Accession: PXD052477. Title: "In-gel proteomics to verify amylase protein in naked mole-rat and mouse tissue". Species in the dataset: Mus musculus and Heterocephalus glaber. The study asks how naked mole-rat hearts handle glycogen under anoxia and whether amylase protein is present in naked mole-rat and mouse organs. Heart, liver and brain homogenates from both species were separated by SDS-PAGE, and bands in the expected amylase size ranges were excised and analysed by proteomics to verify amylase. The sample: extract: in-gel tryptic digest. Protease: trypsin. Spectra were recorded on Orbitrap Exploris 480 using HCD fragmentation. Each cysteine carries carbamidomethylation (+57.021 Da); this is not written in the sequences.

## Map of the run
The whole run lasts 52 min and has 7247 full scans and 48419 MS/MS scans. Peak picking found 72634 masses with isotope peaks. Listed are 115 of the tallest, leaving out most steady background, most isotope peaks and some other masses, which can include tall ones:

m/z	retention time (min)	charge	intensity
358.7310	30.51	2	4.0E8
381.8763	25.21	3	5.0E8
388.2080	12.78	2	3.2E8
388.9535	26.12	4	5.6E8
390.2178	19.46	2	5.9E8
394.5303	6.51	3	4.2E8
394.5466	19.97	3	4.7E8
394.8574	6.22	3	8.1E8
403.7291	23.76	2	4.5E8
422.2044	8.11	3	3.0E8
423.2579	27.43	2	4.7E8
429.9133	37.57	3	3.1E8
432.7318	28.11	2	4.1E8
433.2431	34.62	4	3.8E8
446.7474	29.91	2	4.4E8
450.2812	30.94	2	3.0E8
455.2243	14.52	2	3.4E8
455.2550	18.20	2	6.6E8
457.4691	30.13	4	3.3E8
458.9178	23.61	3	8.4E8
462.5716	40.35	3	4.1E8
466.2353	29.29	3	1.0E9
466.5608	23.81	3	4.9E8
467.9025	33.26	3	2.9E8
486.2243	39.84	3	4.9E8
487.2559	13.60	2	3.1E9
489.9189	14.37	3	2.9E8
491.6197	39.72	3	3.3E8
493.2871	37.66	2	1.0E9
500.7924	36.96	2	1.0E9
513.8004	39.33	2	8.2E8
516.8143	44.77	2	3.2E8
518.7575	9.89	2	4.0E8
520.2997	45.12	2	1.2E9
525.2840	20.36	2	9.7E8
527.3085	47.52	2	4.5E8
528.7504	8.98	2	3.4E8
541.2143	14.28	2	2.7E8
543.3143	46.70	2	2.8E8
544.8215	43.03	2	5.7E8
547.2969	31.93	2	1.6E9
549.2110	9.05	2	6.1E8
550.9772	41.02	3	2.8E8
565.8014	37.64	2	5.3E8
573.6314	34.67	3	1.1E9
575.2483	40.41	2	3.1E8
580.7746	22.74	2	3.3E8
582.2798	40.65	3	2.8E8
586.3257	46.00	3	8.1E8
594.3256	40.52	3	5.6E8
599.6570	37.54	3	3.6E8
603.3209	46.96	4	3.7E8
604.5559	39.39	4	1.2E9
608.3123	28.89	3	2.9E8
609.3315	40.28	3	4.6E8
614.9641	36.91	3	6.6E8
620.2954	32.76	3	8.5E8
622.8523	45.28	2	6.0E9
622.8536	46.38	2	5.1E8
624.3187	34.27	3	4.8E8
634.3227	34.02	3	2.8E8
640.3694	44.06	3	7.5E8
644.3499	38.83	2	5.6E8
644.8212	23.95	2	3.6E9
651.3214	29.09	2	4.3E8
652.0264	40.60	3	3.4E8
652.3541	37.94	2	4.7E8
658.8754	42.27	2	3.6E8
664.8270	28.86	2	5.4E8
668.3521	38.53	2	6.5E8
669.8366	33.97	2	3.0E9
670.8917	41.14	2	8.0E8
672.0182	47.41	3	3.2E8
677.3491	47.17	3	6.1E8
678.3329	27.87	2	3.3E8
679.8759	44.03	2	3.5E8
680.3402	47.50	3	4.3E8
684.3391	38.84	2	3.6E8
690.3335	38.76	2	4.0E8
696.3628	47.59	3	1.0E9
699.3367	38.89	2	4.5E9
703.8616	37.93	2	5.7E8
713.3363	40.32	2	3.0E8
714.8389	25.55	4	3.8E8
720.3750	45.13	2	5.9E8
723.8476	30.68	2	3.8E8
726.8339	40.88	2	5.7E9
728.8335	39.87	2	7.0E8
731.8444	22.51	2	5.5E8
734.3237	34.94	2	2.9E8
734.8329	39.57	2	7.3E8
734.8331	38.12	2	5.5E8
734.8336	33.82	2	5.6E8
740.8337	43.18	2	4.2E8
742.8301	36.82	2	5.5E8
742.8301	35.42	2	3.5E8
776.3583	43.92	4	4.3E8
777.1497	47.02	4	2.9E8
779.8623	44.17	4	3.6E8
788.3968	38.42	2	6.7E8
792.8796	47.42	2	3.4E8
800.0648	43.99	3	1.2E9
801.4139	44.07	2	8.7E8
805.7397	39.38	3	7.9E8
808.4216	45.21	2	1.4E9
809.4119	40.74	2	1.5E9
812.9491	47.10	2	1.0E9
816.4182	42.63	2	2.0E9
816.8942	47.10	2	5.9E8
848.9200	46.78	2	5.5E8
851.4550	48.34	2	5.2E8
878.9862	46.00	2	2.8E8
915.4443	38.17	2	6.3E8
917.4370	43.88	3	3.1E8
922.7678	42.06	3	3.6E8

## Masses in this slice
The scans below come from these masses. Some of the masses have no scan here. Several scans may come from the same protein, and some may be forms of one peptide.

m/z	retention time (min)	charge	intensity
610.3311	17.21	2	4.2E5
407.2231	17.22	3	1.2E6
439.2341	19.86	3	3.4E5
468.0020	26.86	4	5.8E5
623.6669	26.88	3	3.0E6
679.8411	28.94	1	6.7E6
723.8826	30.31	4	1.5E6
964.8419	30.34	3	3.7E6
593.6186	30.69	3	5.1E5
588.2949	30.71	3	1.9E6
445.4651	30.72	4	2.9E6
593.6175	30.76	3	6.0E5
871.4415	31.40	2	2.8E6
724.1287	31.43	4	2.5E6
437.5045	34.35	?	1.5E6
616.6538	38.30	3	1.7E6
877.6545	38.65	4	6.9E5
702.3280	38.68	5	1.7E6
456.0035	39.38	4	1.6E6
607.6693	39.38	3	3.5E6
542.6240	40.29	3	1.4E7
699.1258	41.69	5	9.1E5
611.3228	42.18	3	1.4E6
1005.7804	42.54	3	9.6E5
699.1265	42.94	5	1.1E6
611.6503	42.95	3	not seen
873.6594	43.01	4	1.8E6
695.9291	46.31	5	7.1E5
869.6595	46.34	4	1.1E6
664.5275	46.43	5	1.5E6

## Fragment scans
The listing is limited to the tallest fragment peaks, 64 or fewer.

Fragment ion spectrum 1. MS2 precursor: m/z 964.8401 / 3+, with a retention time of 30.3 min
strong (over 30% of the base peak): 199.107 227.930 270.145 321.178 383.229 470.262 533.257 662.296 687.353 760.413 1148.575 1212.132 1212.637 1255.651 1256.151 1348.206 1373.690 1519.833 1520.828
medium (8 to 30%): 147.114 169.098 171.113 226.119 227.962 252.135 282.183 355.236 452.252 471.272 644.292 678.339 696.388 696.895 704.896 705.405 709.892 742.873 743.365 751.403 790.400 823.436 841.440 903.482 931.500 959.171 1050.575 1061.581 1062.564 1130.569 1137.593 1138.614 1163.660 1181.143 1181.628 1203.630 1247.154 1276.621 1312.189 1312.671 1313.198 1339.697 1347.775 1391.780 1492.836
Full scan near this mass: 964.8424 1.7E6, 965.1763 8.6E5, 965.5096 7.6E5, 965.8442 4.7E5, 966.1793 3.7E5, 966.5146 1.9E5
Explained peaks: 1373.690 is y13, 1212.637 is y22^2+i, 687.353 is y13^2, 533.257 is y5, 270.145 is b3, 1256.151 is y23^2+i, 1148.575 is y11, 1212.132 is y22^2, 1520.828 is b14+i, 1519.833 is b14, 470.262 is b5, 1255.651 is y23^2, 199.107 is b2, 383.229 is b4, 321.178 is y3, 662.296 is y6, 760.413 is b14^2, 171.113 is a2, 959.171 is prec-17^3, 931.500 is b9-17, 1391.780 is b13, 452.252 is b5-18, 355.236 is a4, 1203.630 is y22-17^2, 742.873 is y14-17^2, 790.400 is y7, 169.098 is int PA, 226.119 is int PQ, 1130.569 is y11-18, 696.895 is b13^2+i, 644.292 is y6-18, 1312.189 is y24^2, 1247.154 is y23-17^2, 903.482 is y8, 282.183 is int PAL, 678.339 is b7-17, 1276.621 is y12, 751.403 is b14-18^2, 147.114 is y1, 252.135 is b3-18, 696.388 is b13^2
Possible identities:
* TPALSPQRPLTTQQPQSGTLKEPDSSK - 99%
Source protein: Synapsin-2 (Syn2, Q64332, Mus musculus)

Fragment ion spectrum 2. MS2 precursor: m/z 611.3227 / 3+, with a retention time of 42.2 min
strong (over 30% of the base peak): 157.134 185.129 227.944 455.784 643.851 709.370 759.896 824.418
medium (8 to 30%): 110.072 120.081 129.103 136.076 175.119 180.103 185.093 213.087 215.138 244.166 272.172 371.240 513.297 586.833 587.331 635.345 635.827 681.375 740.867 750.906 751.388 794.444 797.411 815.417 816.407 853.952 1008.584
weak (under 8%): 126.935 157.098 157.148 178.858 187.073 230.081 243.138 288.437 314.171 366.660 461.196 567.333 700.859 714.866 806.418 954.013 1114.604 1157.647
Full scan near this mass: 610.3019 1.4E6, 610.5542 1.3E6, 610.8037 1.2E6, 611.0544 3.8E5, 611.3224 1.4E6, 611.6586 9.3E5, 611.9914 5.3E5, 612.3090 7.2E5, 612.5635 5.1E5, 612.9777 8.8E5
Explained peaks: 759.896 is y13^2, 824.418 is y14^2, 157.134 is a2, 455.784 is y8^2, 643.851 is y11^2, 709.370 is y12^2, 185.129 is b2, 175.119 is y1, 815.417 is y14-18^2, 587.331 is y10^2+i, 513.297 is y9^2, 586.833 is y10^2, 681.375 is y6-17, 635.345 is y11-17^2, 120.081 is imm. F, 751.388 is y13-17^2, 371.240 is y3, 314.171 is b3, 567.333 is y5-17, 700.859 is y12-17^2
Possible identities:
* ALETMNFDVINGRPVR - 99%
Source protein: Poly(A) binding protein, cytoplasmic 1-like 2A (Pabpc1l2a, A0ABA7IW68, Mus musculus)

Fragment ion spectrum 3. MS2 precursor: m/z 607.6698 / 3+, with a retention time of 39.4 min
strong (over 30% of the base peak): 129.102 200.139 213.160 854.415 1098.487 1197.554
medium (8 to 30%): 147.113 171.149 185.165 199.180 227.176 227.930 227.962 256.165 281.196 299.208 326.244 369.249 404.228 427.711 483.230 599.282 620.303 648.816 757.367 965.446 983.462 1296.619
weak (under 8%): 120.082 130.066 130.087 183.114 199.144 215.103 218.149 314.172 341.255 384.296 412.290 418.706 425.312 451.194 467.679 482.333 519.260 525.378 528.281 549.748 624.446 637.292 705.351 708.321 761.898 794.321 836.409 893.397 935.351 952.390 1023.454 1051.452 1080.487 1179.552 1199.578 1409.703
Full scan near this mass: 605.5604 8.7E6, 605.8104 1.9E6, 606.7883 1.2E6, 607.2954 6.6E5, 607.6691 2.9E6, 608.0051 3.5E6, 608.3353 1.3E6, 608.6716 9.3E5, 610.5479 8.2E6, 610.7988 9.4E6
Explained peaks: 129.102 is y1-18, 854.415 is y7, 1197.554 is y10, 1098.487 is y9, 213.160 is int VL, 200.139 is b2, 326.244 is int VLL, 227.176 is int LL, 185.165 is int VL-28, 299.208 is b3, 427.711 is y7^2, 1296.619 is y11, 599.282 is y10^2, 648.816 is y11^2, 620.303 is y5, 199.180 is int LL-28, 171.149 is int VV-28, 983.462 is y8, 483.230 is y8-18^2, 147.113 is y1, 965.446 is y8-18, 404.228 is y3, 281.196 is b3-18, 757.367 is y6, 412.290 is b4, 705.351 is y12^2, 451.194 is int PHTD, 218.149 is y2, 130.087 is y1-17, 1409.703 is y12, 525.378 is b5, 1080.487 is y9-18, 425.312 is int VLLV, 549.748 is y9^2, 624.446 is b6, 519.260 is y4, 761.898 is y13^2, 418.706 is y7-18^2, 341.255 is int KVL, 836.409 is y7-18, 314.172 is int VVD, 1179.552 is y10-18, 183.114 is b2-17, 199.144 is int VV, 215.103 is int VD, 384.296 is a4
Possible identities:
* AKVLLVVDEPHTDWAK - 99%
Source protein: Synapsin-2 (Syn2, Q64332, Mus musculus)

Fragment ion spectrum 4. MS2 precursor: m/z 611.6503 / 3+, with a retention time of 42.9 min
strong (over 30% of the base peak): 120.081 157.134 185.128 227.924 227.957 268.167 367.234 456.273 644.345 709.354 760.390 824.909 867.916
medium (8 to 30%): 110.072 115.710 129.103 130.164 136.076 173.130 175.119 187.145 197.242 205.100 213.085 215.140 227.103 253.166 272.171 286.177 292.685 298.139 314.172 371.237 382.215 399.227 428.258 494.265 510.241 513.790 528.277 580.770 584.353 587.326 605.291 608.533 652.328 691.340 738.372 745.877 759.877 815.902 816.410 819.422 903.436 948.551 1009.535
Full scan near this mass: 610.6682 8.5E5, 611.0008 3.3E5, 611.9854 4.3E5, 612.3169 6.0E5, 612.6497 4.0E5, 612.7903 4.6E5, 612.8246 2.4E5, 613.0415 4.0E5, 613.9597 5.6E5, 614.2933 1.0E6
Against scan 2, the neutral mass is about 0.98 Da heavier. Shared peaks include scan 2's b2, b3, y1 and y3. Shifted by that mass, divided by the ion's charge: scan 2's y8^2 to 456.273, y9^2 to 513.790, y10^2 to 587.326, y11^2 to 644.345, y13^2 to 760.390.
Explained peaks: 157.134 is a2, 760.390 is y13^2, 824.909 is y14^2, 185.128 is b2, 456.273 is y8^2, 120.081 is imm. F, 644.345 is y11^2, 286.177 is a3, 587.326 is y10^2, 816.410 is y14-18^2+i, 292.685 is y5^2, 175.119 is y1, 815.902 is y14-18^2, 371.237 is y3, 314.172 is b3, 513.790 is y9^2, 1009.535 is y9-17
Possible identities:
* ALETMNFDVIN(deam)GRPVR - 98%
Source protein: Poly(A) binding protein, cytoplasmic 1-like 2A (Pabpc1l2a, A0ABA7IW68, Mus musculus)

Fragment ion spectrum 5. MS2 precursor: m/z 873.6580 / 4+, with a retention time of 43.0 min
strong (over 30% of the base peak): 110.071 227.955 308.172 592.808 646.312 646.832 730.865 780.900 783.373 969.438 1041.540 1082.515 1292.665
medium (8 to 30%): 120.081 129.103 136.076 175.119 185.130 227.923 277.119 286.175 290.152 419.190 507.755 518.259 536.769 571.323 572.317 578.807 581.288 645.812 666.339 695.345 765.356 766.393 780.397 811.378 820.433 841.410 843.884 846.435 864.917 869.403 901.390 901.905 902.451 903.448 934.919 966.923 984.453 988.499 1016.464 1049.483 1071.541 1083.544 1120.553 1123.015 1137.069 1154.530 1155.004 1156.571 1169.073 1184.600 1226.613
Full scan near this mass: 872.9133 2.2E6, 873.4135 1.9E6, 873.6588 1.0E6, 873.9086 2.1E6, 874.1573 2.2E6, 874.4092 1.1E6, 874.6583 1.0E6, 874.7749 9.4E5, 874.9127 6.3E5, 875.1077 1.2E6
Explained peaks: 969.438 is y8, 1292.665 is y11, 1082.515 is y9, 730.865 is b13^2, 646.832 is y11^2, 308.172 is b3, 110.071 is imm. H, 592.808 is b11^2, 780.900 is b14^2+i, 646.312 is y5, 783.373 is y6, 666.339 is b12^2, 780.397 is b14^2, 175.119 is y1, 901.390 is y15^2, 869.403 is prec-17^4, 843.884 is y14^2, 1016.464 is y17^2, 136.076 is imm. Y, 934.919 is y16-64^2, 518.259 is y4, 277.119 is int FE, 419.190 is y3, 966.923 is y16^2, 120.081 is imm. F, 1184.600 is b11, 984.453 is y17-64^2, 765.356 is y6-18, 1071.541 is b10
Possible identities:
* AVHGKDGKDYIFEVMDCSM(ox)PLIGEHQVEDR - 98%
Source protein: Synapsin-2 (Syn2, Q64332, Mus musculus)

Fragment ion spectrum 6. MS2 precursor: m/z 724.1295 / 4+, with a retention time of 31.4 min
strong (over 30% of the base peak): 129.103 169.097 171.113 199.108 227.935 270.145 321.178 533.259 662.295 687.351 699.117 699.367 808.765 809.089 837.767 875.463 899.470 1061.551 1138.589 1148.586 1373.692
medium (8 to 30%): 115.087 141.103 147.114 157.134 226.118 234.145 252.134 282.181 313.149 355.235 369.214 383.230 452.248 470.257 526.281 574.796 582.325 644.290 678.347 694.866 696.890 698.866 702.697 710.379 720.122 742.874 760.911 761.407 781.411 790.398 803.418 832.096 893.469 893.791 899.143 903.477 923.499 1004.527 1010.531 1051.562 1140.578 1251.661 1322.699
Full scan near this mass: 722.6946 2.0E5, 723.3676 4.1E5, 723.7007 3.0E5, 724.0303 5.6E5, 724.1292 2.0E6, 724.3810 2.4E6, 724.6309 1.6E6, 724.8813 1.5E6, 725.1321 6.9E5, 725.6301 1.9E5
Against scan 1, this peptide measures about 0.99 Da heavier. Shared peaks include that scan's y3, y5, y6, y7, y8, y11, y13 and y13^2. Shifted by that mass, divided by the ion's charge: scan 1's b13^2 to 696.890, b14^2 to 760.911.
Explained peaks: 687.351 is y13^2, 270.145 is b3, 533.259 is y5, 899.470 is y25^3+i, 199.108 is b2, 171.113 is a2, 1148.586 is y11, 1373.692 is y13, 169.097 is int PA, 837.767 is y23^3, 321.178 is y3, 699.117 is y26^4+i, 875.463 is y24^3, 699.367 is y26^4+2i, 1061.551 is y10, 129.103 is y1-18, 662.295 is y6, 808.765 is y22^3, 899.143 is y25^3, 383.230 is b4, 226.118 is int QP, 790.398 is y7, 470.257 is b5, 141.103 is int PA-28, 252.134 is b3-18, 903.477 is y8, 574.796 is y11^2, 282.181 is int PAL, 761.407 is b14^2+i, 644.290 is y6-18, 678.347 is b7-18, 355.235 is a4, 234.145 is y2, 147.114 is y1, 742.874 is y14-17^2, 369.214 is int PALS, 582.325 is b11^2, 452.248 is y8^2, 313.149 is int PQS, 1004.527 is y9, 698.866 is y26^4, 696.890 is b13^2, 760.911 is b14^2
Possible identities:
* TPALSPQ(deam)RPLTTQQPQSGTLKEPDSSK - 70%
* TPALSPQRPLTTQ(deam)QPQSGTLKEPDSSK - 10%
* TPALSPQRPLTTQQ(deam)PQSGTLKEPDSSK - 10%
The doubt is over which residue is modified.
Source protein: Synapsin-2 (Syn2, Q64332, Mus musculus)

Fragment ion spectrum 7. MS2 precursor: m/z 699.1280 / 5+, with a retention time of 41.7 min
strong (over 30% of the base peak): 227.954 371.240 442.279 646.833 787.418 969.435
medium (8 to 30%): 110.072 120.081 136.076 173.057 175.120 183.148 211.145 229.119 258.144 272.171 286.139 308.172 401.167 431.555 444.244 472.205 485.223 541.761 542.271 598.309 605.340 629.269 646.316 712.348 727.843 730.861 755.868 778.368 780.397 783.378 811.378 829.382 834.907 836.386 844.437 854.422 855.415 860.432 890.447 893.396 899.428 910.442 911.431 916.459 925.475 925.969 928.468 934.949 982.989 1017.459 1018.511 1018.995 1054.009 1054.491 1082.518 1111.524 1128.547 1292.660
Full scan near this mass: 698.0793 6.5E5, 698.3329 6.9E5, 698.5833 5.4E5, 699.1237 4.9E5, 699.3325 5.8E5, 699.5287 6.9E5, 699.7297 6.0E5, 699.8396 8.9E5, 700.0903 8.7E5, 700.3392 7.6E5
The same neutral mass as scan 5, in a different charge state. A modification may sit on another residue here, which would move the fragments between the two sites. The peaks in common include that scan's b14^2, y1, y5, y6, y8, y9, y11 and y11^2.
Explained peaks: 646.833 is y11^2, 969.435 is y8, 730.861 is b13^2, 541.761 is y9^2, 1082.518 is y9, 890.447 is b9-18, 780.397 is b14^2, 120.081 is imm. F, 598.309 is y10^2, 110.072 is imm. H, 175.120 is y1, 485.223 is y8^2, 783.378 is y6, 646.316 is y5, 1292.660 is y11, 211.145 is int PL, 136.076 is imm. Y, 431.555 is y11^3, 755.868 is y13^2, 1054.491 is b10-17, 173.057 is int DG, 308.172 is b3, 911.431 is b16^2, 472.205 is int QVED, 229.119 is int EV, 893.396 is y15^2, 712.348 is y12^2, 183.148 is int PL-28
Possible identities:
* AVHGKDGKDYIFEVM(ox)DCSMPLIGEHQVEDR - 90%
Source protein: Synapsin-2 (Syn2, Q64332, Mus musculus)

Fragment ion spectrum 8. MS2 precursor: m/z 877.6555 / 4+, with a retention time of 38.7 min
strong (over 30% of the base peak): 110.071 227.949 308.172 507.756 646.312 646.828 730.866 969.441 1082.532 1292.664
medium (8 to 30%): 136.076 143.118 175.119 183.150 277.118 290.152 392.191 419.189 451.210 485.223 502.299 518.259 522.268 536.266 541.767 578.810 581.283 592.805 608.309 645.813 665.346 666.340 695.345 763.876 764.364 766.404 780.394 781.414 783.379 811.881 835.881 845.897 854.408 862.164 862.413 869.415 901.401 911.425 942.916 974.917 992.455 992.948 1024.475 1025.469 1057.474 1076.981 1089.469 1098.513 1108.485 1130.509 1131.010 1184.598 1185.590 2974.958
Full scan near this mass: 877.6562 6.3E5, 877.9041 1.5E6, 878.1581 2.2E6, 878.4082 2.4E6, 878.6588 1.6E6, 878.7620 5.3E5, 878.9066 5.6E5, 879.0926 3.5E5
Against scan 7, the neutral mass is about 15.99 Da heavier. The peaks in common include that scan's y5, y6, y8, y8^2, y9, y9^2, y11 and y11^2. Moved by the same mass, divided by the ion's charge: scan 7's y13^2 to 763.876, y15^2 to 901.401.
Explained peaks: 969.441 is y8, 1292.664 is y11, 1082.532 is y9, 646.828 is y11^2, 308.172 is b3, 730.866 is b13^2, 110.071 is imm. H, 646.312 is y5, 783.379 is y6, 592.805 is b11^2, 780.394 is b14^2, 901.401 is y15^2, 536.266 is b10^2, 175.119 is y1, 911.425 is b16^2, 974.917 is y16^2, 942.916 is y16-64^2, 518.259 is y4, 419.189 is y3, 666.340 is b12^2, 143.118 is a2, 608.309 is b6, 1108.485 is b19^2, 541.767 is y9^2, 392.191 is y6^2, 277.118 is int FE, 1184.598 is b11, 763.876 is y13^2, 665.346 is b7, 485.223 is y8^2, 136.076 is imm. Y
Possible identities:
* AVHGKDGKDYIFEVM(ox)DCSM(ox)PLIGEHQVEDR - 99%
Source protein: Synapsin-2 (Syn2, Q64332, Mus musculus)

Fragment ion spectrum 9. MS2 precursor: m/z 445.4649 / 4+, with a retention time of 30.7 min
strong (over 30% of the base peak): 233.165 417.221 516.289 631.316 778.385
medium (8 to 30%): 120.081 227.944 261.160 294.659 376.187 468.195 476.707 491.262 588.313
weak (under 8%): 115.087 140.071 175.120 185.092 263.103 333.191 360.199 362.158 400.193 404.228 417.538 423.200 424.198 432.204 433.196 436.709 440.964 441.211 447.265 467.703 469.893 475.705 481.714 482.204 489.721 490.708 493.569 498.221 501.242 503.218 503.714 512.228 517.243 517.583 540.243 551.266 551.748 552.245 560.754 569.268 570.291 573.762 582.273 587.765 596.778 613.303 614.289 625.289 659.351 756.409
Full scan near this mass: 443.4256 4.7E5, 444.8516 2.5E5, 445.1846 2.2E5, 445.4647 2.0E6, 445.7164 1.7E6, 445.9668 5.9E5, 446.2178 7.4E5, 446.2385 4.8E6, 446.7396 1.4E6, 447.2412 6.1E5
Explained peaks: 588.313 is y6, 491.262 is y5, 294.659 is y6^2, 441.211 is prec-17^4, 404.228 is y4, 333.191 is y3, 175.120 is y1, 569.268 is b7-18, 540.243 is y11^2, 440.964 is prec-18^4, 570.291 is y6-18, 482.204 is y10-17^2, 490.708 is y10^2, 659.351 is y7, 596.778 is y12^2, 756.409 is y8, 625.289 is y13^2, 481.714 is y10-18^2
Possible identities:
* QTAASAGLVDAPAPSAASR plus a calcium ion in place of two protons (+37.947 Da), site not determined - 90%
Source protein: Synapsin-2 (Syn2, Q64332, Mus musculus)

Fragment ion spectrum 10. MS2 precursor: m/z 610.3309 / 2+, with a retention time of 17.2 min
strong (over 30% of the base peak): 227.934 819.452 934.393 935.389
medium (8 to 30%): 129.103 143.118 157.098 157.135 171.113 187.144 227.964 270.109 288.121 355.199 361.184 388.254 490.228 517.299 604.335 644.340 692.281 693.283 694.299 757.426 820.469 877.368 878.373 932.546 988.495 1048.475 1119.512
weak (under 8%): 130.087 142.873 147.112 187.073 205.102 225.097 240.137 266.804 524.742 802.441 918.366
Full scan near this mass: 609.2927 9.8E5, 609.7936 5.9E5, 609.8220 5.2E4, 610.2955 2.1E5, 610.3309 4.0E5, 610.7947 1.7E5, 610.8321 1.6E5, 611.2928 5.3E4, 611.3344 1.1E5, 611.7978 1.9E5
Explained peaks: 819.452 is y7, 288.121 is b3, 517.299 is y4, 129.103 is y1-18, 932.546 is y8, 388.254 is y3, 270.109 is b3-18, 604.335 is y5, 802.441 is y7-17, 130.087 is y1-17, 187.073 is b2, 147.112 is y1
Possible identities:
* ADTISKSELQK - 99%
Source protein: Septin-10 (Septin10, Q8C650, Mus musculus)
Likely co-fragmented peptide: VAIGGQSDEGER/2 at m/z 609.29, with 171.113 is b2, 361.184 is y3, 490.228 is y4, 877.368 is y8, 934.393 is y9

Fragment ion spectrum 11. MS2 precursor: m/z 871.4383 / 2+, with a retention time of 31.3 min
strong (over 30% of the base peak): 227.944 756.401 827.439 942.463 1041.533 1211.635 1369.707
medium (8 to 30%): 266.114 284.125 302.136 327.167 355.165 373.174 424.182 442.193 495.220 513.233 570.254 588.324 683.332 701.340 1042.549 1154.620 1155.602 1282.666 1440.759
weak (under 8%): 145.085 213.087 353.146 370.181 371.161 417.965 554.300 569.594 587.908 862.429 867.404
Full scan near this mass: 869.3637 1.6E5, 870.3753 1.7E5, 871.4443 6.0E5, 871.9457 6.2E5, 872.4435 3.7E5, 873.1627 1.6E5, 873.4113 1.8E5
Explained peaks: 827.439 is y9, 756.401 is y8, 942.463 is y10, 1041.533 is y11, 1211.635 is y13, 1369.707 is y15, 1282.666 is y14, 1154.620 is y12, 302.136 is b3, 442.193 is b5-18, 284.125 is b3-18, 570.254 is b7-18, 513.233 is b6-18, 327.167 is int APSA, 355.165 is b4-18, 701.340 is b8, 373.174 is b4, 1440.759 is y16, 683.332 is b8-18, 213.087 is b2-18, 862.429 is prec-18^2
Possible identities:
* Q(deam)TAASAGLVDAPAPSAASR - 99%
Source protein: Synapsin-2 (Syn2, Q64332, Mus musculus)

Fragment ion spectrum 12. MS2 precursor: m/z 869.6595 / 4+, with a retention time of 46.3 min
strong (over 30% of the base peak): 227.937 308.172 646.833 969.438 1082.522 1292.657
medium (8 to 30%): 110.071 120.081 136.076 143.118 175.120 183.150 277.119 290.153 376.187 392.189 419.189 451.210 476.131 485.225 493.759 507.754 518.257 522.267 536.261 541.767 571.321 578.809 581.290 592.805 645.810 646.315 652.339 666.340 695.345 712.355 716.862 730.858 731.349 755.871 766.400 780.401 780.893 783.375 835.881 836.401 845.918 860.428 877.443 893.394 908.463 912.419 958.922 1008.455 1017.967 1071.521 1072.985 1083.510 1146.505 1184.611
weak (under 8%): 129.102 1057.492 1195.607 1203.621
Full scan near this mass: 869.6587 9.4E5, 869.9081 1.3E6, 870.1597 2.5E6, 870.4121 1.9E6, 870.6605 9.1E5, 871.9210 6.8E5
Against scan 5, this peptide measures about 15.99 Da lighter. The peaks in common include scan 5's y3, y4, y5, y6, y8, y9, y11 and y11^2. Moved by the same mass, divided by the ion's charge: that scan's y14^2 to 835.881, y15^2 to 893.394, y16^2 to 958.922, y17^2 to 1008.455.
Explained peaks: 1292.657 is y11, 969.438 is y8, 646.833 is y11^2, 1082.522 is y9, 308.172 is b3, 592.805 is b11^2, 110.071 is imm. H, 780.401 is b14^2, 730.858 is b13^2, 783.375 is y6, 958.922 is y16^2, 893.394 is y15^2, 646.315 is y5, 536.261 is b10^2, 175.120 is y1, 666.340 is b12^2, 835.881 is y14^2, 836.401 is b22^3, 541.767 is y9^2, 1146.505 is y19^2, 1008.455 is y17^2, 518.257 is y4, 755.871 is y13^2, 712.355 is y12^2, 1184.611 is b11, 120.081 is imm. F, 277.119 is int FE, 912.419 is y7, 419.189 is y3, 485.225 is y8^2, 376.187 is int FEV, 143.118 is a2, 845.918 is b15^2, 1072.985 is y18^2, 1017.967 is b18-18^2, 392.189 is y6^2, 136.076 is imm. Y, 1071.521 is b10, 908.463 is b9, 1195.607 is y10
Possible identities:
* AVHGKDGKDYIFEVMDCSMPLIGEHQVEDR - 99%
Source protein: Synapsin-2 (Syn2, Q64332, Mus musculus)

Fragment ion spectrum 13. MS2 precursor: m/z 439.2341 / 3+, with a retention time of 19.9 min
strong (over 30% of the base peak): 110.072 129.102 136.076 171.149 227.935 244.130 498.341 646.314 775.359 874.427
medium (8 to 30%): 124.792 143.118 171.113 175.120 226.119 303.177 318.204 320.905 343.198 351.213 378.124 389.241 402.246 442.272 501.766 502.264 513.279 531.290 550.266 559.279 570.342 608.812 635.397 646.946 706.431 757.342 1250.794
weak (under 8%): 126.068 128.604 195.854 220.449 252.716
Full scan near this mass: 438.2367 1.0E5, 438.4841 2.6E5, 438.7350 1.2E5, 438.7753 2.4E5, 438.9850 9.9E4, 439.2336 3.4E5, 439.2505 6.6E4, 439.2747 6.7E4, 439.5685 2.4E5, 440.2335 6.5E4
Explained peaks: 775.359 is y6, 874.427 is y7, 171.149 is a2, 646.314 is y5, 244.130 is int DK, 175.120 is y1, 531.290 is y4, 559.279 is y9^2, 343.198 is int VDK, 502.264 is y8^2+i, 501.766 is y8^2, 442.272 is b4, 608.812 is y10^2, 402.246 is y3, 513.279 is y4-18, 757.342 is y6-18, 303.177 is y2, 550.266 is y9-18^2
Possible identities:
* VVDKVEDEVQR - 99%
Source protein: Phenylalanine--tRNA ligase alpha subunit (Farsa, A0AAX6QFI4, Heterocephalus glaber)

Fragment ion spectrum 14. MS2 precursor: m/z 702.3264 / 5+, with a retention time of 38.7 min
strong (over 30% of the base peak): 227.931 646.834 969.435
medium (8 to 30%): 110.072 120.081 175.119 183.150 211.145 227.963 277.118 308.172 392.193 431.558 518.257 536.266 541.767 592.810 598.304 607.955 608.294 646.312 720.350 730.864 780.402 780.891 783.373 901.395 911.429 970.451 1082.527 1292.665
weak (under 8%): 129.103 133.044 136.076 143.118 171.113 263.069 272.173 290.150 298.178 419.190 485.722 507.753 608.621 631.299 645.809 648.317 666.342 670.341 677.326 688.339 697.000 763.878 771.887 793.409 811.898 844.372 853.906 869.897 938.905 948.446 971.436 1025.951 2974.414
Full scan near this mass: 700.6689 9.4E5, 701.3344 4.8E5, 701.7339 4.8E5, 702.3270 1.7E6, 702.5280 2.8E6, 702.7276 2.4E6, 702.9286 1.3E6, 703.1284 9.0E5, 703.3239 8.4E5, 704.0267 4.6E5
Same neutral mass as scan 8, in a different charge state and at about the same time. The peaks in common include that scan's y6^2, y8, y9, y9^2, y11, y11^2, y13^2 and y15^2.
Explained peaks: 646.834 is y11^2, 969.435 is y8, 541.767 is y9^2, 730.864 is b13^2, 598.304 is y10^2, 780.402 is b14^2, 646.312 is y5, 1082.527 is y9, 592.810 is b11^2, 211.145 is int PL, 783.373 is y6, 608.294 is b16^3+i, 911.429 is b16^2, 183.150 is int PL-28, 120.081 is imm. F, 431.558 is y11^3, 1292.665 is y11, 607.955 is b16^3, 720.350 is y12^2, 110.072 is imm. H, 175.119 is y1, 901.395 is y15^2, 392.193 is y6^2, 518.257 is y4, 308.172 is b3, 277.118 is int FE, 536.266 is b10^2, 666.342 is b12^2, 136.076 is imm. Y, 1025.951 is b18-18^2, 263.069 is int M(ox)D, 763.878 is y13^2, 133.044 is imm. C(cam), 171.113 is b2, 419.190 is y3, 143.118 is a2, 853.906 is b15^2, 648.317 is b7-17, 771.887 is b14-17^2, 290.150 is y2
Possible identities:
* AVHGKDGKDYIFEVM(ox)DCSM(ox)PLIGEHQVEDR - 99%
Source protein: Synapsin-2 (Syn2, Q64332, Mus musculus)

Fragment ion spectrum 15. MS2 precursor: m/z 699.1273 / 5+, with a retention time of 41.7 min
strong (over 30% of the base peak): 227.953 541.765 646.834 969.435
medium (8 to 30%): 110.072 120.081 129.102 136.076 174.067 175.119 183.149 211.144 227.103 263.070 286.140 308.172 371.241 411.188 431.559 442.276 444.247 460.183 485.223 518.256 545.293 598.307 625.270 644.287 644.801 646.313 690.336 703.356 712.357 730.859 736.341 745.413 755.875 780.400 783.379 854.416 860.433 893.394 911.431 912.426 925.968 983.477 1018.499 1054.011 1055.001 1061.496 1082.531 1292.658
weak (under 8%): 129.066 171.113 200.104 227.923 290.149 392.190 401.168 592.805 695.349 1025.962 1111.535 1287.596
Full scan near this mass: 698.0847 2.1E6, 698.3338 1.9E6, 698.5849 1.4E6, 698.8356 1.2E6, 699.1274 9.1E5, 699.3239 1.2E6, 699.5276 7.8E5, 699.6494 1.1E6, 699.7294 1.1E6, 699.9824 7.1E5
The same neutral mass as scan 5, in a different charge state. A modification may sit on another residue here, which would move the fragments between the two sites. Shared peaks include scan 5's y1, y4, y5, y6, y8, y9, y11 and y11^2.
Explained peaks: 646.834 is y11^2, 969.435 is y8, 541.765 is y9^2, 730.859 is b13^2, 780.400 is b14^2, 646.313 is y5, 183.149 is int PL-28, 1082.531 is y9, 211.144 is int PL, 783.379 is y6, 1292.658 is y11, 175.119 is y1, 755.875 is y13^2, 598.307 is y10^2, 712.357 is y12^2, 120.081 is imm. F, 431.559 is y11^3, 485.223 is y8^2, 308.172 is b3, 110.072 is imm. H, 136.076 is imm. Y, 912.426 is y7, 893.394 is y15^2, 911.431 is b16^2, 703.356 is y12-18^2, 263.070 is int M(ox)D, 518.256 is y4, 592.805 is b11^2, 1025.962 is b18-18^2, 171.113 is b2, 392.190 is y6^2, 290.149 is y2
Possible identities:
* AVHGKDGKDYIFEVM(ox)DCSMPLIGEHQVEDR - 99%
Source protein: Synapsin-2 (Syn2, Q64332, Mus musculus)

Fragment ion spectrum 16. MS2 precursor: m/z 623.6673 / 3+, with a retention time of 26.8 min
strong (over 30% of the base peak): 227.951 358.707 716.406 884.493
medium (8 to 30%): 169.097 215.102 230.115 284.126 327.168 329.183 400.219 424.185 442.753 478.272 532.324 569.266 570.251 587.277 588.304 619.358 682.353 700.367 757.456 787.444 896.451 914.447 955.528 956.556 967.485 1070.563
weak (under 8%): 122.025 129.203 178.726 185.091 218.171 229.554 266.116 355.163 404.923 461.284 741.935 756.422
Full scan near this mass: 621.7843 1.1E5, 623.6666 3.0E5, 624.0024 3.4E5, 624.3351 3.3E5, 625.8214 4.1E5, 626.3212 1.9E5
Explained peaks: 884.493 is y9, 716.406 is y7, 358.707 is y7^2, 1070.563 is y11, 787.444 is y8, 682.353 is b8-18, 896.451 is b10-18, 284.126 is b3-17, 442.753 is y9^2, 619.358 is y6, 169.097 is int AP, 569.266 is b7-18, 955.528 is y10, 570.251 is b7-17, 587.277 is b7, 914.447 is b10, 478.272 is y10^2, 967.485 is b11-18, 700.367 is b8, 532.324 is y5, 230.115 is b2, 329.183 is int SAGL, 327.168 is int APSA, 215.102 is int VD, 355.163 is b4-17, 461.284 is y4, 185.091 is int PS
Possible identities:
* QTAASAGLVDAPAPSAASRK - 99%
Source protein: Synapsin-2 (Syn2, Q64332, Mus musculus)

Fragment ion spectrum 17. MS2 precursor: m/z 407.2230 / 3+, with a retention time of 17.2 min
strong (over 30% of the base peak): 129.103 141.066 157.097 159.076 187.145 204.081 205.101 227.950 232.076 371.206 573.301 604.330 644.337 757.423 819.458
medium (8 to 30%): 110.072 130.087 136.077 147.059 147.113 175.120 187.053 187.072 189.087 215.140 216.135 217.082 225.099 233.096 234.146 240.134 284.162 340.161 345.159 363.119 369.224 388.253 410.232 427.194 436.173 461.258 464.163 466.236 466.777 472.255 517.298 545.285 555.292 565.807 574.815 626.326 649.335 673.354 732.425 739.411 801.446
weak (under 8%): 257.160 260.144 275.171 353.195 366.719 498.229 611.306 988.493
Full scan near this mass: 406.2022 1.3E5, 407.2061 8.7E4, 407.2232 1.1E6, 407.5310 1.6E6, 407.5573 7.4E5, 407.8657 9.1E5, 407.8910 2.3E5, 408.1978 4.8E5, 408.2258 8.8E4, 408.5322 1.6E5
The same neutral mass as scan 10, at another charge and at about the same time. Recurring here: scan 10's b2, y1, y3, y4, y5 and y7.
Explained peaks: 819.458 is y7, 129.103 is y1-18, 604.330 is y5, 159.076 is a2, 410.232 is y7^2, 517.298 is y4, 187.072 is b2, 147.113 is y1, 565.807 is y10-18^2, 732.425 is y6, 574.815 is y10^2, 466.777 is y8^2, 801.446 is y7-18, 130.087 is y1-17, 388.253 is y3, 275.171 is y2, 257.160 is y2-18, 366.719 is y6^2
Possible identities:
* ADTISKSELQK - 99%
Source protein: Septin-10 (Septin10, Q8C650, Mus musculus)

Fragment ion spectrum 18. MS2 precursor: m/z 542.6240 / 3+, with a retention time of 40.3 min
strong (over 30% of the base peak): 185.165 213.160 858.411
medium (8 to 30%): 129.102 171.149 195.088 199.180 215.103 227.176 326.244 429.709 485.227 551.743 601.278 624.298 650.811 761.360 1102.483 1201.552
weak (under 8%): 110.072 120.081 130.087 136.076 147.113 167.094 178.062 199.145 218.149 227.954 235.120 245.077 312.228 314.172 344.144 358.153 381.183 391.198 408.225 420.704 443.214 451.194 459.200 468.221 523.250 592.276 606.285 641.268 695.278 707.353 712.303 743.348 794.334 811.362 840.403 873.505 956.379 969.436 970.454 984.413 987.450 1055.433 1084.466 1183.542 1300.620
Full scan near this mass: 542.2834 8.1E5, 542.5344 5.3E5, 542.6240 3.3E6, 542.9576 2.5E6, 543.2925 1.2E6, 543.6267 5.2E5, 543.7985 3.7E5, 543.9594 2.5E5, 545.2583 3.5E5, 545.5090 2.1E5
Explained peaks: 185.165 is a2, 213.160 is b2, 858.411 is y7, 1102.483 is y9, 1201.552 is y10, 429.709 is y7^2, 601.278 is y10^2, 624.298 is y5, 171.149 is int VV-28, 650.811 is y11^2, 551.743 is y9^2, 215.103 is int VD, 761.360 is y6, 199.180 is int LL-28, 326.244 is b3, 485.227 is y8-18^2, 227.176 is int LL, 129.102 is y1-18, 987.450 is y8, 840.403 is y7-18, 147.113 is y1, 712.303 is int PHTDW(kyn)A, 235.120 is int PH, 344.144 is int VDE, 420.704 is y7-18^2, 314.172 is int VVD, 451.194 is int PHTD, 592.276 is y10-18^2, 199.145 is int VV, 969.436 is y8-18, 1084.466 is y9-18, 523.250 is y4, 707.353 is y12^2, 381.183 is y6^2, 218.149 is y2, 245.077 is int DE, 1300.620 is y11, 408.225 is y3, 641.268 is int PHTDW(kyn), 391.198 is y3-17, 130.087 is y1-17, 1183.542 is y10-18, 443.214 is int VVDE, 606.285 is y5-18, 110.072 is imm. H, 312.228 is int LVV, 743.348 is y6-18
Possible identities:
* VLLVVDEPHTDW(kyn)AK - 90%
Source protein: Synapsin-2 (Syn2, Q64332, Mus musculus)

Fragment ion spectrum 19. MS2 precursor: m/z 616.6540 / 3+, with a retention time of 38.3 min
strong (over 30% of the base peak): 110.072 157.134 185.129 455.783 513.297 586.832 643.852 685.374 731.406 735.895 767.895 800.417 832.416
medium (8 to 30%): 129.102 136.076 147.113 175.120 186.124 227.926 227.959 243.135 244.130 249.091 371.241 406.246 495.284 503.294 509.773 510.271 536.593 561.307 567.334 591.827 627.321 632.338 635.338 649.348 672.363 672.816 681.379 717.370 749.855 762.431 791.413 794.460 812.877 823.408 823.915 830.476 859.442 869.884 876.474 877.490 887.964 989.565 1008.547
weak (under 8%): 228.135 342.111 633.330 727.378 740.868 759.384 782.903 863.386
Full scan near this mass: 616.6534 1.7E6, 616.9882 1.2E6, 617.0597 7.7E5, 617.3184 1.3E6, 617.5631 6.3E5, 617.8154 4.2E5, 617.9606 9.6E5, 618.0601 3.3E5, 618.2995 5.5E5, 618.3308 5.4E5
Compared with scan 2, the neutral mass is about 15.99 Da heavier. The peaks in common include scan 2's b2, y1, y3, y8^2, y9^2, y10^2 and y11^2. Shifted by that mass, divided by the ion's charge: that scan's y12^2 to 717.370, y13^2 to 767.895, y14^2 to 832.416.
Explained peaks: 157.134 is a2, 735.895 is y13-64^2, 800.417 is y14-64^2, 455.783 is y8^2, 643.852 is y11^2, 185.129 is b2, 513.297 is y9^2, 832.416 is y14^2, 767.895 is y13^2, 586.832 is y10^2, 685.374 is y12-64^2, 175.120 is y1, 717.370 is y12^2, 823.915 is y14-18^2+i, 681.379 is y6-17, 794.460 is y7-17, 371.241 is y3, 823.408 is y14-18^2, 406.246 is y7^2, 635.338 is y11-17^2, 243.135 is int LE, 249.091 is int TM(ox), 567.334 is y5-17, 186.124 is y3^2, 759.384 is y13-17^2, 228.135 is int IN
Possible identities:
* ALETM(ox)NFDVINGRPVR - 99%
Source protein: Poly(A) binding protein, cytoplasmic 1-like 2A (Pabpc1l2a, A0ABA7IW68, Mus musculus)

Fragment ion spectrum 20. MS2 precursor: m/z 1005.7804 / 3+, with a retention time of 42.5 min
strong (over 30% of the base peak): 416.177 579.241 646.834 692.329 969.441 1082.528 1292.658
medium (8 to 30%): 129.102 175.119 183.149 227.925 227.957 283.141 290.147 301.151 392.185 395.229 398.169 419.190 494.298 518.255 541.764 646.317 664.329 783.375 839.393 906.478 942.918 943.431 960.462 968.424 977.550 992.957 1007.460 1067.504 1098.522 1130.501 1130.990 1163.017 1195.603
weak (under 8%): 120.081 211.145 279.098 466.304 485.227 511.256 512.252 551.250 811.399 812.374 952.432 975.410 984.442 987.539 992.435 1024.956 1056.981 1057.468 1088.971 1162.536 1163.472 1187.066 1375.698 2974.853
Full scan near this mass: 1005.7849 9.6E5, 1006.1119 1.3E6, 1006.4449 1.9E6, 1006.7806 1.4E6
Against scan 15, this peptide measures about 476.28 Da lighter. Shared peaks include scan 15's y6, y6^2, y8, y8^2, y9, y9^2, y11 and y11^2.
Explained peaks: 969.441 is y8, 1292.658 is y11, 1082.528 is y9, 692.329 is b6, 416.177 is b4, 579.241 is b5, 646.834 is y11^2, 783.375 is y6, 175.119 is y1, 646.317 is y5, 290.147 is y2, 392.185 is y6^2, 398.169 is b4-18, 839.393 is b7, 518.255 is y4, 419.190 is y3, 541.764 is y9^2, 1067.504 is b9, 283.141 is b3-18, 968.424 is b8, 664.329 is a6, 1195.603 is y10, 301.151 is b3, 183.149 is int PL-28, 1375.698 is y12-64, 984.442 is prec-64^3, 211.145 is int PL, 485.227 is y8^2, 120.081 is imm. F, 811.399 is a7, 551.250 is a5, 279.098 is int DY, 1088.971 is y18^2
Possible identities:
* DGKDYIFEVM(ox)DCSM(ox)PLIGEHQVEDR - 99%
Source protein: Synapsin-2 (Syn2, Q64332, Mus musculus)

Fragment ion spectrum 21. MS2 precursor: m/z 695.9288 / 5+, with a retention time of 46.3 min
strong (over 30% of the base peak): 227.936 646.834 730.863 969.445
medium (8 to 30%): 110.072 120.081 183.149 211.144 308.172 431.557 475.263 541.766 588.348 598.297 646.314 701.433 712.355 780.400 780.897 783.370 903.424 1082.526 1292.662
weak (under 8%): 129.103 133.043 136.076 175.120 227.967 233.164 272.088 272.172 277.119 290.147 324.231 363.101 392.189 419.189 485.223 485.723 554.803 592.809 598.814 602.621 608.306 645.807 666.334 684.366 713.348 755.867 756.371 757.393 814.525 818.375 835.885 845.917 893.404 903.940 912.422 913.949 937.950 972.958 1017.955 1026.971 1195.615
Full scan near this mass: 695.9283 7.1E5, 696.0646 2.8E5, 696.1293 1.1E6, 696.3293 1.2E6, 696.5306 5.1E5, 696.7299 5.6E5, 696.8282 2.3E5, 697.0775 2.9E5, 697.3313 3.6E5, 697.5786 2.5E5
Same neutral mass as scan 12, in a different charge state and at about the same time. Recurring here: that scan's y9^2, y10, y11, y11^2, y12^2, y13^2, y14^2 and y15^2.
Explained peaks: 646.834 is y11^2, 969.445 is y8, 730.863 is b13^2, 780.897 is b14^2+i, 541.766 is y9^2, 780.400 is b14^2, 211.144 is int PL, 183.149 is int PL-28, 431.557 is y11^3, 598.297 is y10^2, 1082.526 is y9, 1292.662 is y11, 783.370 is y6, 646.314 is y5, 120.081 is imm. F, 903.424 is b16^2, 712.355 is y12^2, 110.072 is imm. H, 308.172 is b3, 290.147 is y2, 845.917 is b15^2, 136.076 is imm. Y, 175.120 is y1, 1195.615 is y10, 1026.971 is b18^2, 756.371 is y13^2+i, 755.867 is y13^2, 893.404 is y15^2, 485.223 is y8^2, 277.119 is int FE, 324.231 is int PLI, 392.189 is y6^2, 912.422 is y7, 835.885 is y14^2, 666.334 is b12^2, 592.809 is b11^2, 133.043 is imm. C(cam), 419.189 is y3, 602.621 is b16^3, 608.306 is b6, 1017.955 is b18-18^2
Possible identities:
* AVHGKDGKDYIFEVMDCSMPLIGEHQVEDR - 99%
Source protein: Synapsin-2 (Syn2, Q64332, Mus musculus)

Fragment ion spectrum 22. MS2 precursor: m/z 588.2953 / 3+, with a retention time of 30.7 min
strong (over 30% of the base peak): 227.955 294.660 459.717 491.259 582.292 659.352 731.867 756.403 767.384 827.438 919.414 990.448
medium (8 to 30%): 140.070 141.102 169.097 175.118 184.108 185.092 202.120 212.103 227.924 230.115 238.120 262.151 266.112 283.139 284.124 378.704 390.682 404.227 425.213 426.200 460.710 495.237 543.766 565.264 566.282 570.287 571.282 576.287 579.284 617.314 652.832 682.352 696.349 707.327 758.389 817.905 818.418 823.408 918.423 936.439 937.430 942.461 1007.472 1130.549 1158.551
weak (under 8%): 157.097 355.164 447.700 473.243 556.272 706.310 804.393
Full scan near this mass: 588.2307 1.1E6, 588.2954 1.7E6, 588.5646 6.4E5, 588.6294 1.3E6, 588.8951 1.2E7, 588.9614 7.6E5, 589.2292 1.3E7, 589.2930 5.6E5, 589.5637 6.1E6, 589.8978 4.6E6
Compared with scan 9, the neutral mass is about 15.97 Da lighter. The peaks in common include that scan's y1, y4, y5, y6^2, y7 and y8. Shifted by that mass, divided by the ion's charge: that scan's y13^2 to 617.314.
Explained peaks: 767.384 is y17^2, 756.403 is y8, 582.292 is prec-18^3, 919.414 is b10-17, 294.660 is y6^2, 491.259 is y5, 659.352 is y7, 990.448 is b11-17, 731.867 is y16^2, 827.438 is y9, 696.349 is y15^2, 936.439 is b10, 817.905 is y18^2, 652.832 is y14^2, 212.103 is b2-18, 141.102 is int AP-28, 185.092 is int PS, 404.227 is y4, 169.097 is int AP, 1007.472 is b11, 230.115 is b2, 378.704 is y8^2, 1158.551 is b13-17, 617.314 is y13^2, 175.118 is y1, 682.352 is b8-18, 284.124 is b3-17, 758.389 is y17-18^2, 283.139 is b3-18, 262.151 is y2, 571.282 is y6-17, 918.423 is b10-18, 202.120 is a2, 157.097 is int PS-28, 355.164 is b4-17, 473.243 is y5-18
Possible identities:
* QTAASAGLVDAPAPSAASR plus a sodium ion in place of a proton (+21.982 Da), site not determined - 90%
Source protein: Synapsin-2 (Syn2, Q64332, Mus musculus)

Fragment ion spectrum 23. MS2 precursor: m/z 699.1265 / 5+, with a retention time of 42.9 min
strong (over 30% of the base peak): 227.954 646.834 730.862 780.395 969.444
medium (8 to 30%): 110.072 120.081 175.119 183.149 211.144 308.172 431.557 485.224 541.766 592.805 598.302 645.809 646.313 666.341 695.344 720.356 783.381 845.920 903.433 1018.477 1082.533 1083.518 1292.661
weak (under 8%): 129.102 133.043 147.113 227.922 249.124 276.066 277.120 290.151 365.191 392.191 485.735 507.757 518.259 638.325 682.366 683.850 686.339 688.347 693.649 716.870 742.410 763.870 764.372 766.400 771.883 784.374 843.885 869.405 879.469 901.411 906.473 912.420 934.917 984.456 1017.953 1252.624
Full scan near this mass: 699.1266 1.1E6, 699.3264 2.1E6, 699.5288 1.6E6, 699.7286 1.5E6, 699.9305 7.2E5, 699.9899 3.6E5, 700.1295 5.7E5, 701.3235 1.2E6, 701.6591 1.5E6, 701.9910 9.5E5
The same precursor as scan 15. A modification may sit on another residue here, which would move the fragments between the two sites. Recurring here: that scan's y8, y8^2, y9, y9^2, y10^2, y11, y11^2 and y11^3.
Explained peaks: 646.834 is y11^2, 730.862 is b13^2, 780.395 is b14^2, 969.444 is y8, 541.766 is y9^2, 1082.533 is y9, 903.433 is b16^2, 646.313 is y5, 598.302 is y10^2, 211.144 is int PL, 845.920 is b15^2, 485.224 is y8^2, 308.172 is b3, 110.072 is imm. H, 183.149 is int PL-28, 592.805 is b11^2, 783.381 is y6, 120.081 is imm. F, 1292.661 is y11, 175.119 is y1, 666.341 is b12^2, 720.356 is y12^2, 431.557 is y11^3, 277.120 is int FE, 518.259 is y4, 392.191 is y6^2, 912.420 is y7, 764.372 is y13^2+i, 763.870 is y13^2, 901.411 is y15^2, 133.043 is imm. C(cam), 290.151 is y2, 249.124 is int FE-28, 1017.953 is b18-18^2, 638.325 is y11-17^2, 365.191 is b4, 843.885 is y14^2, 276.066 is int DC, 771.883 is b14-17^2
Possible identities:
* AVHGKDGKDYIFEVMDCSM(ox)PLIGEHQVEDR - 99%
Source protein: Synapsin-2 (Syn2, Q64332, Mus musculus)

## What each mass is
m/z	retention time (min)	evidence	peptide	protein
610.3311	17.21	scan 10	ADTISKSELQK	Septin10
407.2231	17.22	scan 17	ADTISKSELQK	Septin10
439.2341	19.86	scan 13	VVDKVEDEVQR	Farsa
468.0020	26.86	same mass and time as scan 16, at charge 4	QTAASAGLVDAPAPSAASRK	Syn2
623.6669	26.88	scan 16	QTAASAGLVDAPAPSAASRK	Syn2
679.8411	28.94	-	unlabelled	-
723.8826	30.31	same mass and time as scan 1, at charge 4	TPALSPQRPLTTQQPQSGTLKEPDSSK	Syn2
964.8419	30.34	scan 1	TPALSPQRPLTTQQPQSGTLKEPDSSK	Syn2
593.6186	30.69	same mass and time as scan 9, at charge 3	QTAASAGLVDAPAPSAASR with a calcium ion in place of two protons (+37.947 Da) (unlocalised)	Syn2
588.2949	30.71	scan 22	QTAASAGLVDAPAPSAASR plus a sodium ion in place of a proton (+21.982 Da), site not determined	Syn2
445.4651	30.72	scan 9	QTAASAGLVDAPAPSAASR and a calcium ion in place of two protons (+37.947 Da), position not fixed by the fragments	Syn2
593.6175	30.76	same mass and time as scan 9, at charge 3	QTAASAGLVDAPAPSAASR with a calcium ion in place of two protons (+37.947 Da) (unlocalised)	Syn2
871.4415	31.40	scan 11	Q(deam)TAASAGLVDAPAPSAASR	Syn2
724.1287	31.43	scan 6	TPALSPQ(deam)RPLTTQQPQSGTLKEPDSSK (site uncertain)	Syn2
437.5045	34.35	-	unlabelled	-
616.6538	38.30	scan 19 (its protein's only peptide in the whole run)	ALETM(ox)NFDVINGRPVR	Pabpc1l2a (rests on one peptide)
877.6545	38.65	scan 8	AVHGKDGKDYIFEVM(ox)DCSM(ox)PLIGEHQVEDR	Syn2
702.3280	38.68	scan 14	AVHGKDGKDYIFEVM(ox)DCSM(ox)PLIGEHQVEDR	Syn2
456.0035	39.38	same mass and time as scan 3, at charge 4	AKVLLVVDEPHTDWAK	Syn2
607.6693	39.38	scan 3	AKVLLVVDEPHTDWAK	Syn2
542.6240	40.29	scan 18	VLLVVDEPHTDW(kyn)AK	Syn2
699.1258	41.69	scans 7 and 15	AVHGKDGKDYIFEVM(ox)DCSMPLIGEHQVEDR	Syn2
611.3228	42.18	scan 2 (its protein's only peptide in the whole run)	ALETMNFDVINGRPVR	Pabpc1l2a (rests on one peptide)
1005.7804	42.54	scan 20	DGKDYIFEVM(ox)DCSM(ox)PLIGEHQVEDR	Syn2
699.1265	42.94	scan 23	AVHGKDGKDYIFEVMDCSM(ox)PLIGEHQVEDR	Syn2
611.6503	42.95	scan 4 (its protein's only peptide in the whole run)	ALETMNFDVIN(deam)GRPVR	Pabpc1l2a (rests on one peptide)
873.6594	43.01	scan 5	AVHGKDGKDYIFEVMDCSM(ox)PLIGEHQVEDR	Syn2
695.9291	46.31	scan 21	AVHGKDGKDYIFEVMDCSMPLIGEHQVEDR	Syn2
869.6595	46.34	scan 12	AVHGKDGKDYIFEVMDCSMPLIGEHQVEDR	Syn2
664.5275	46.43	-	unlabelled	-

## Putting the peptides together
- Scans 1, 3, 5, 6, 7, 8, 9, 11, 12, 14, 15, 16, 18, 20, 21, 22 and 23: 7 peptides of Synapsin-2 (Syn2, Q64332, Mus musculus). These scans cover residues 94-129, 375-404 and 422-448 of its 586 residues.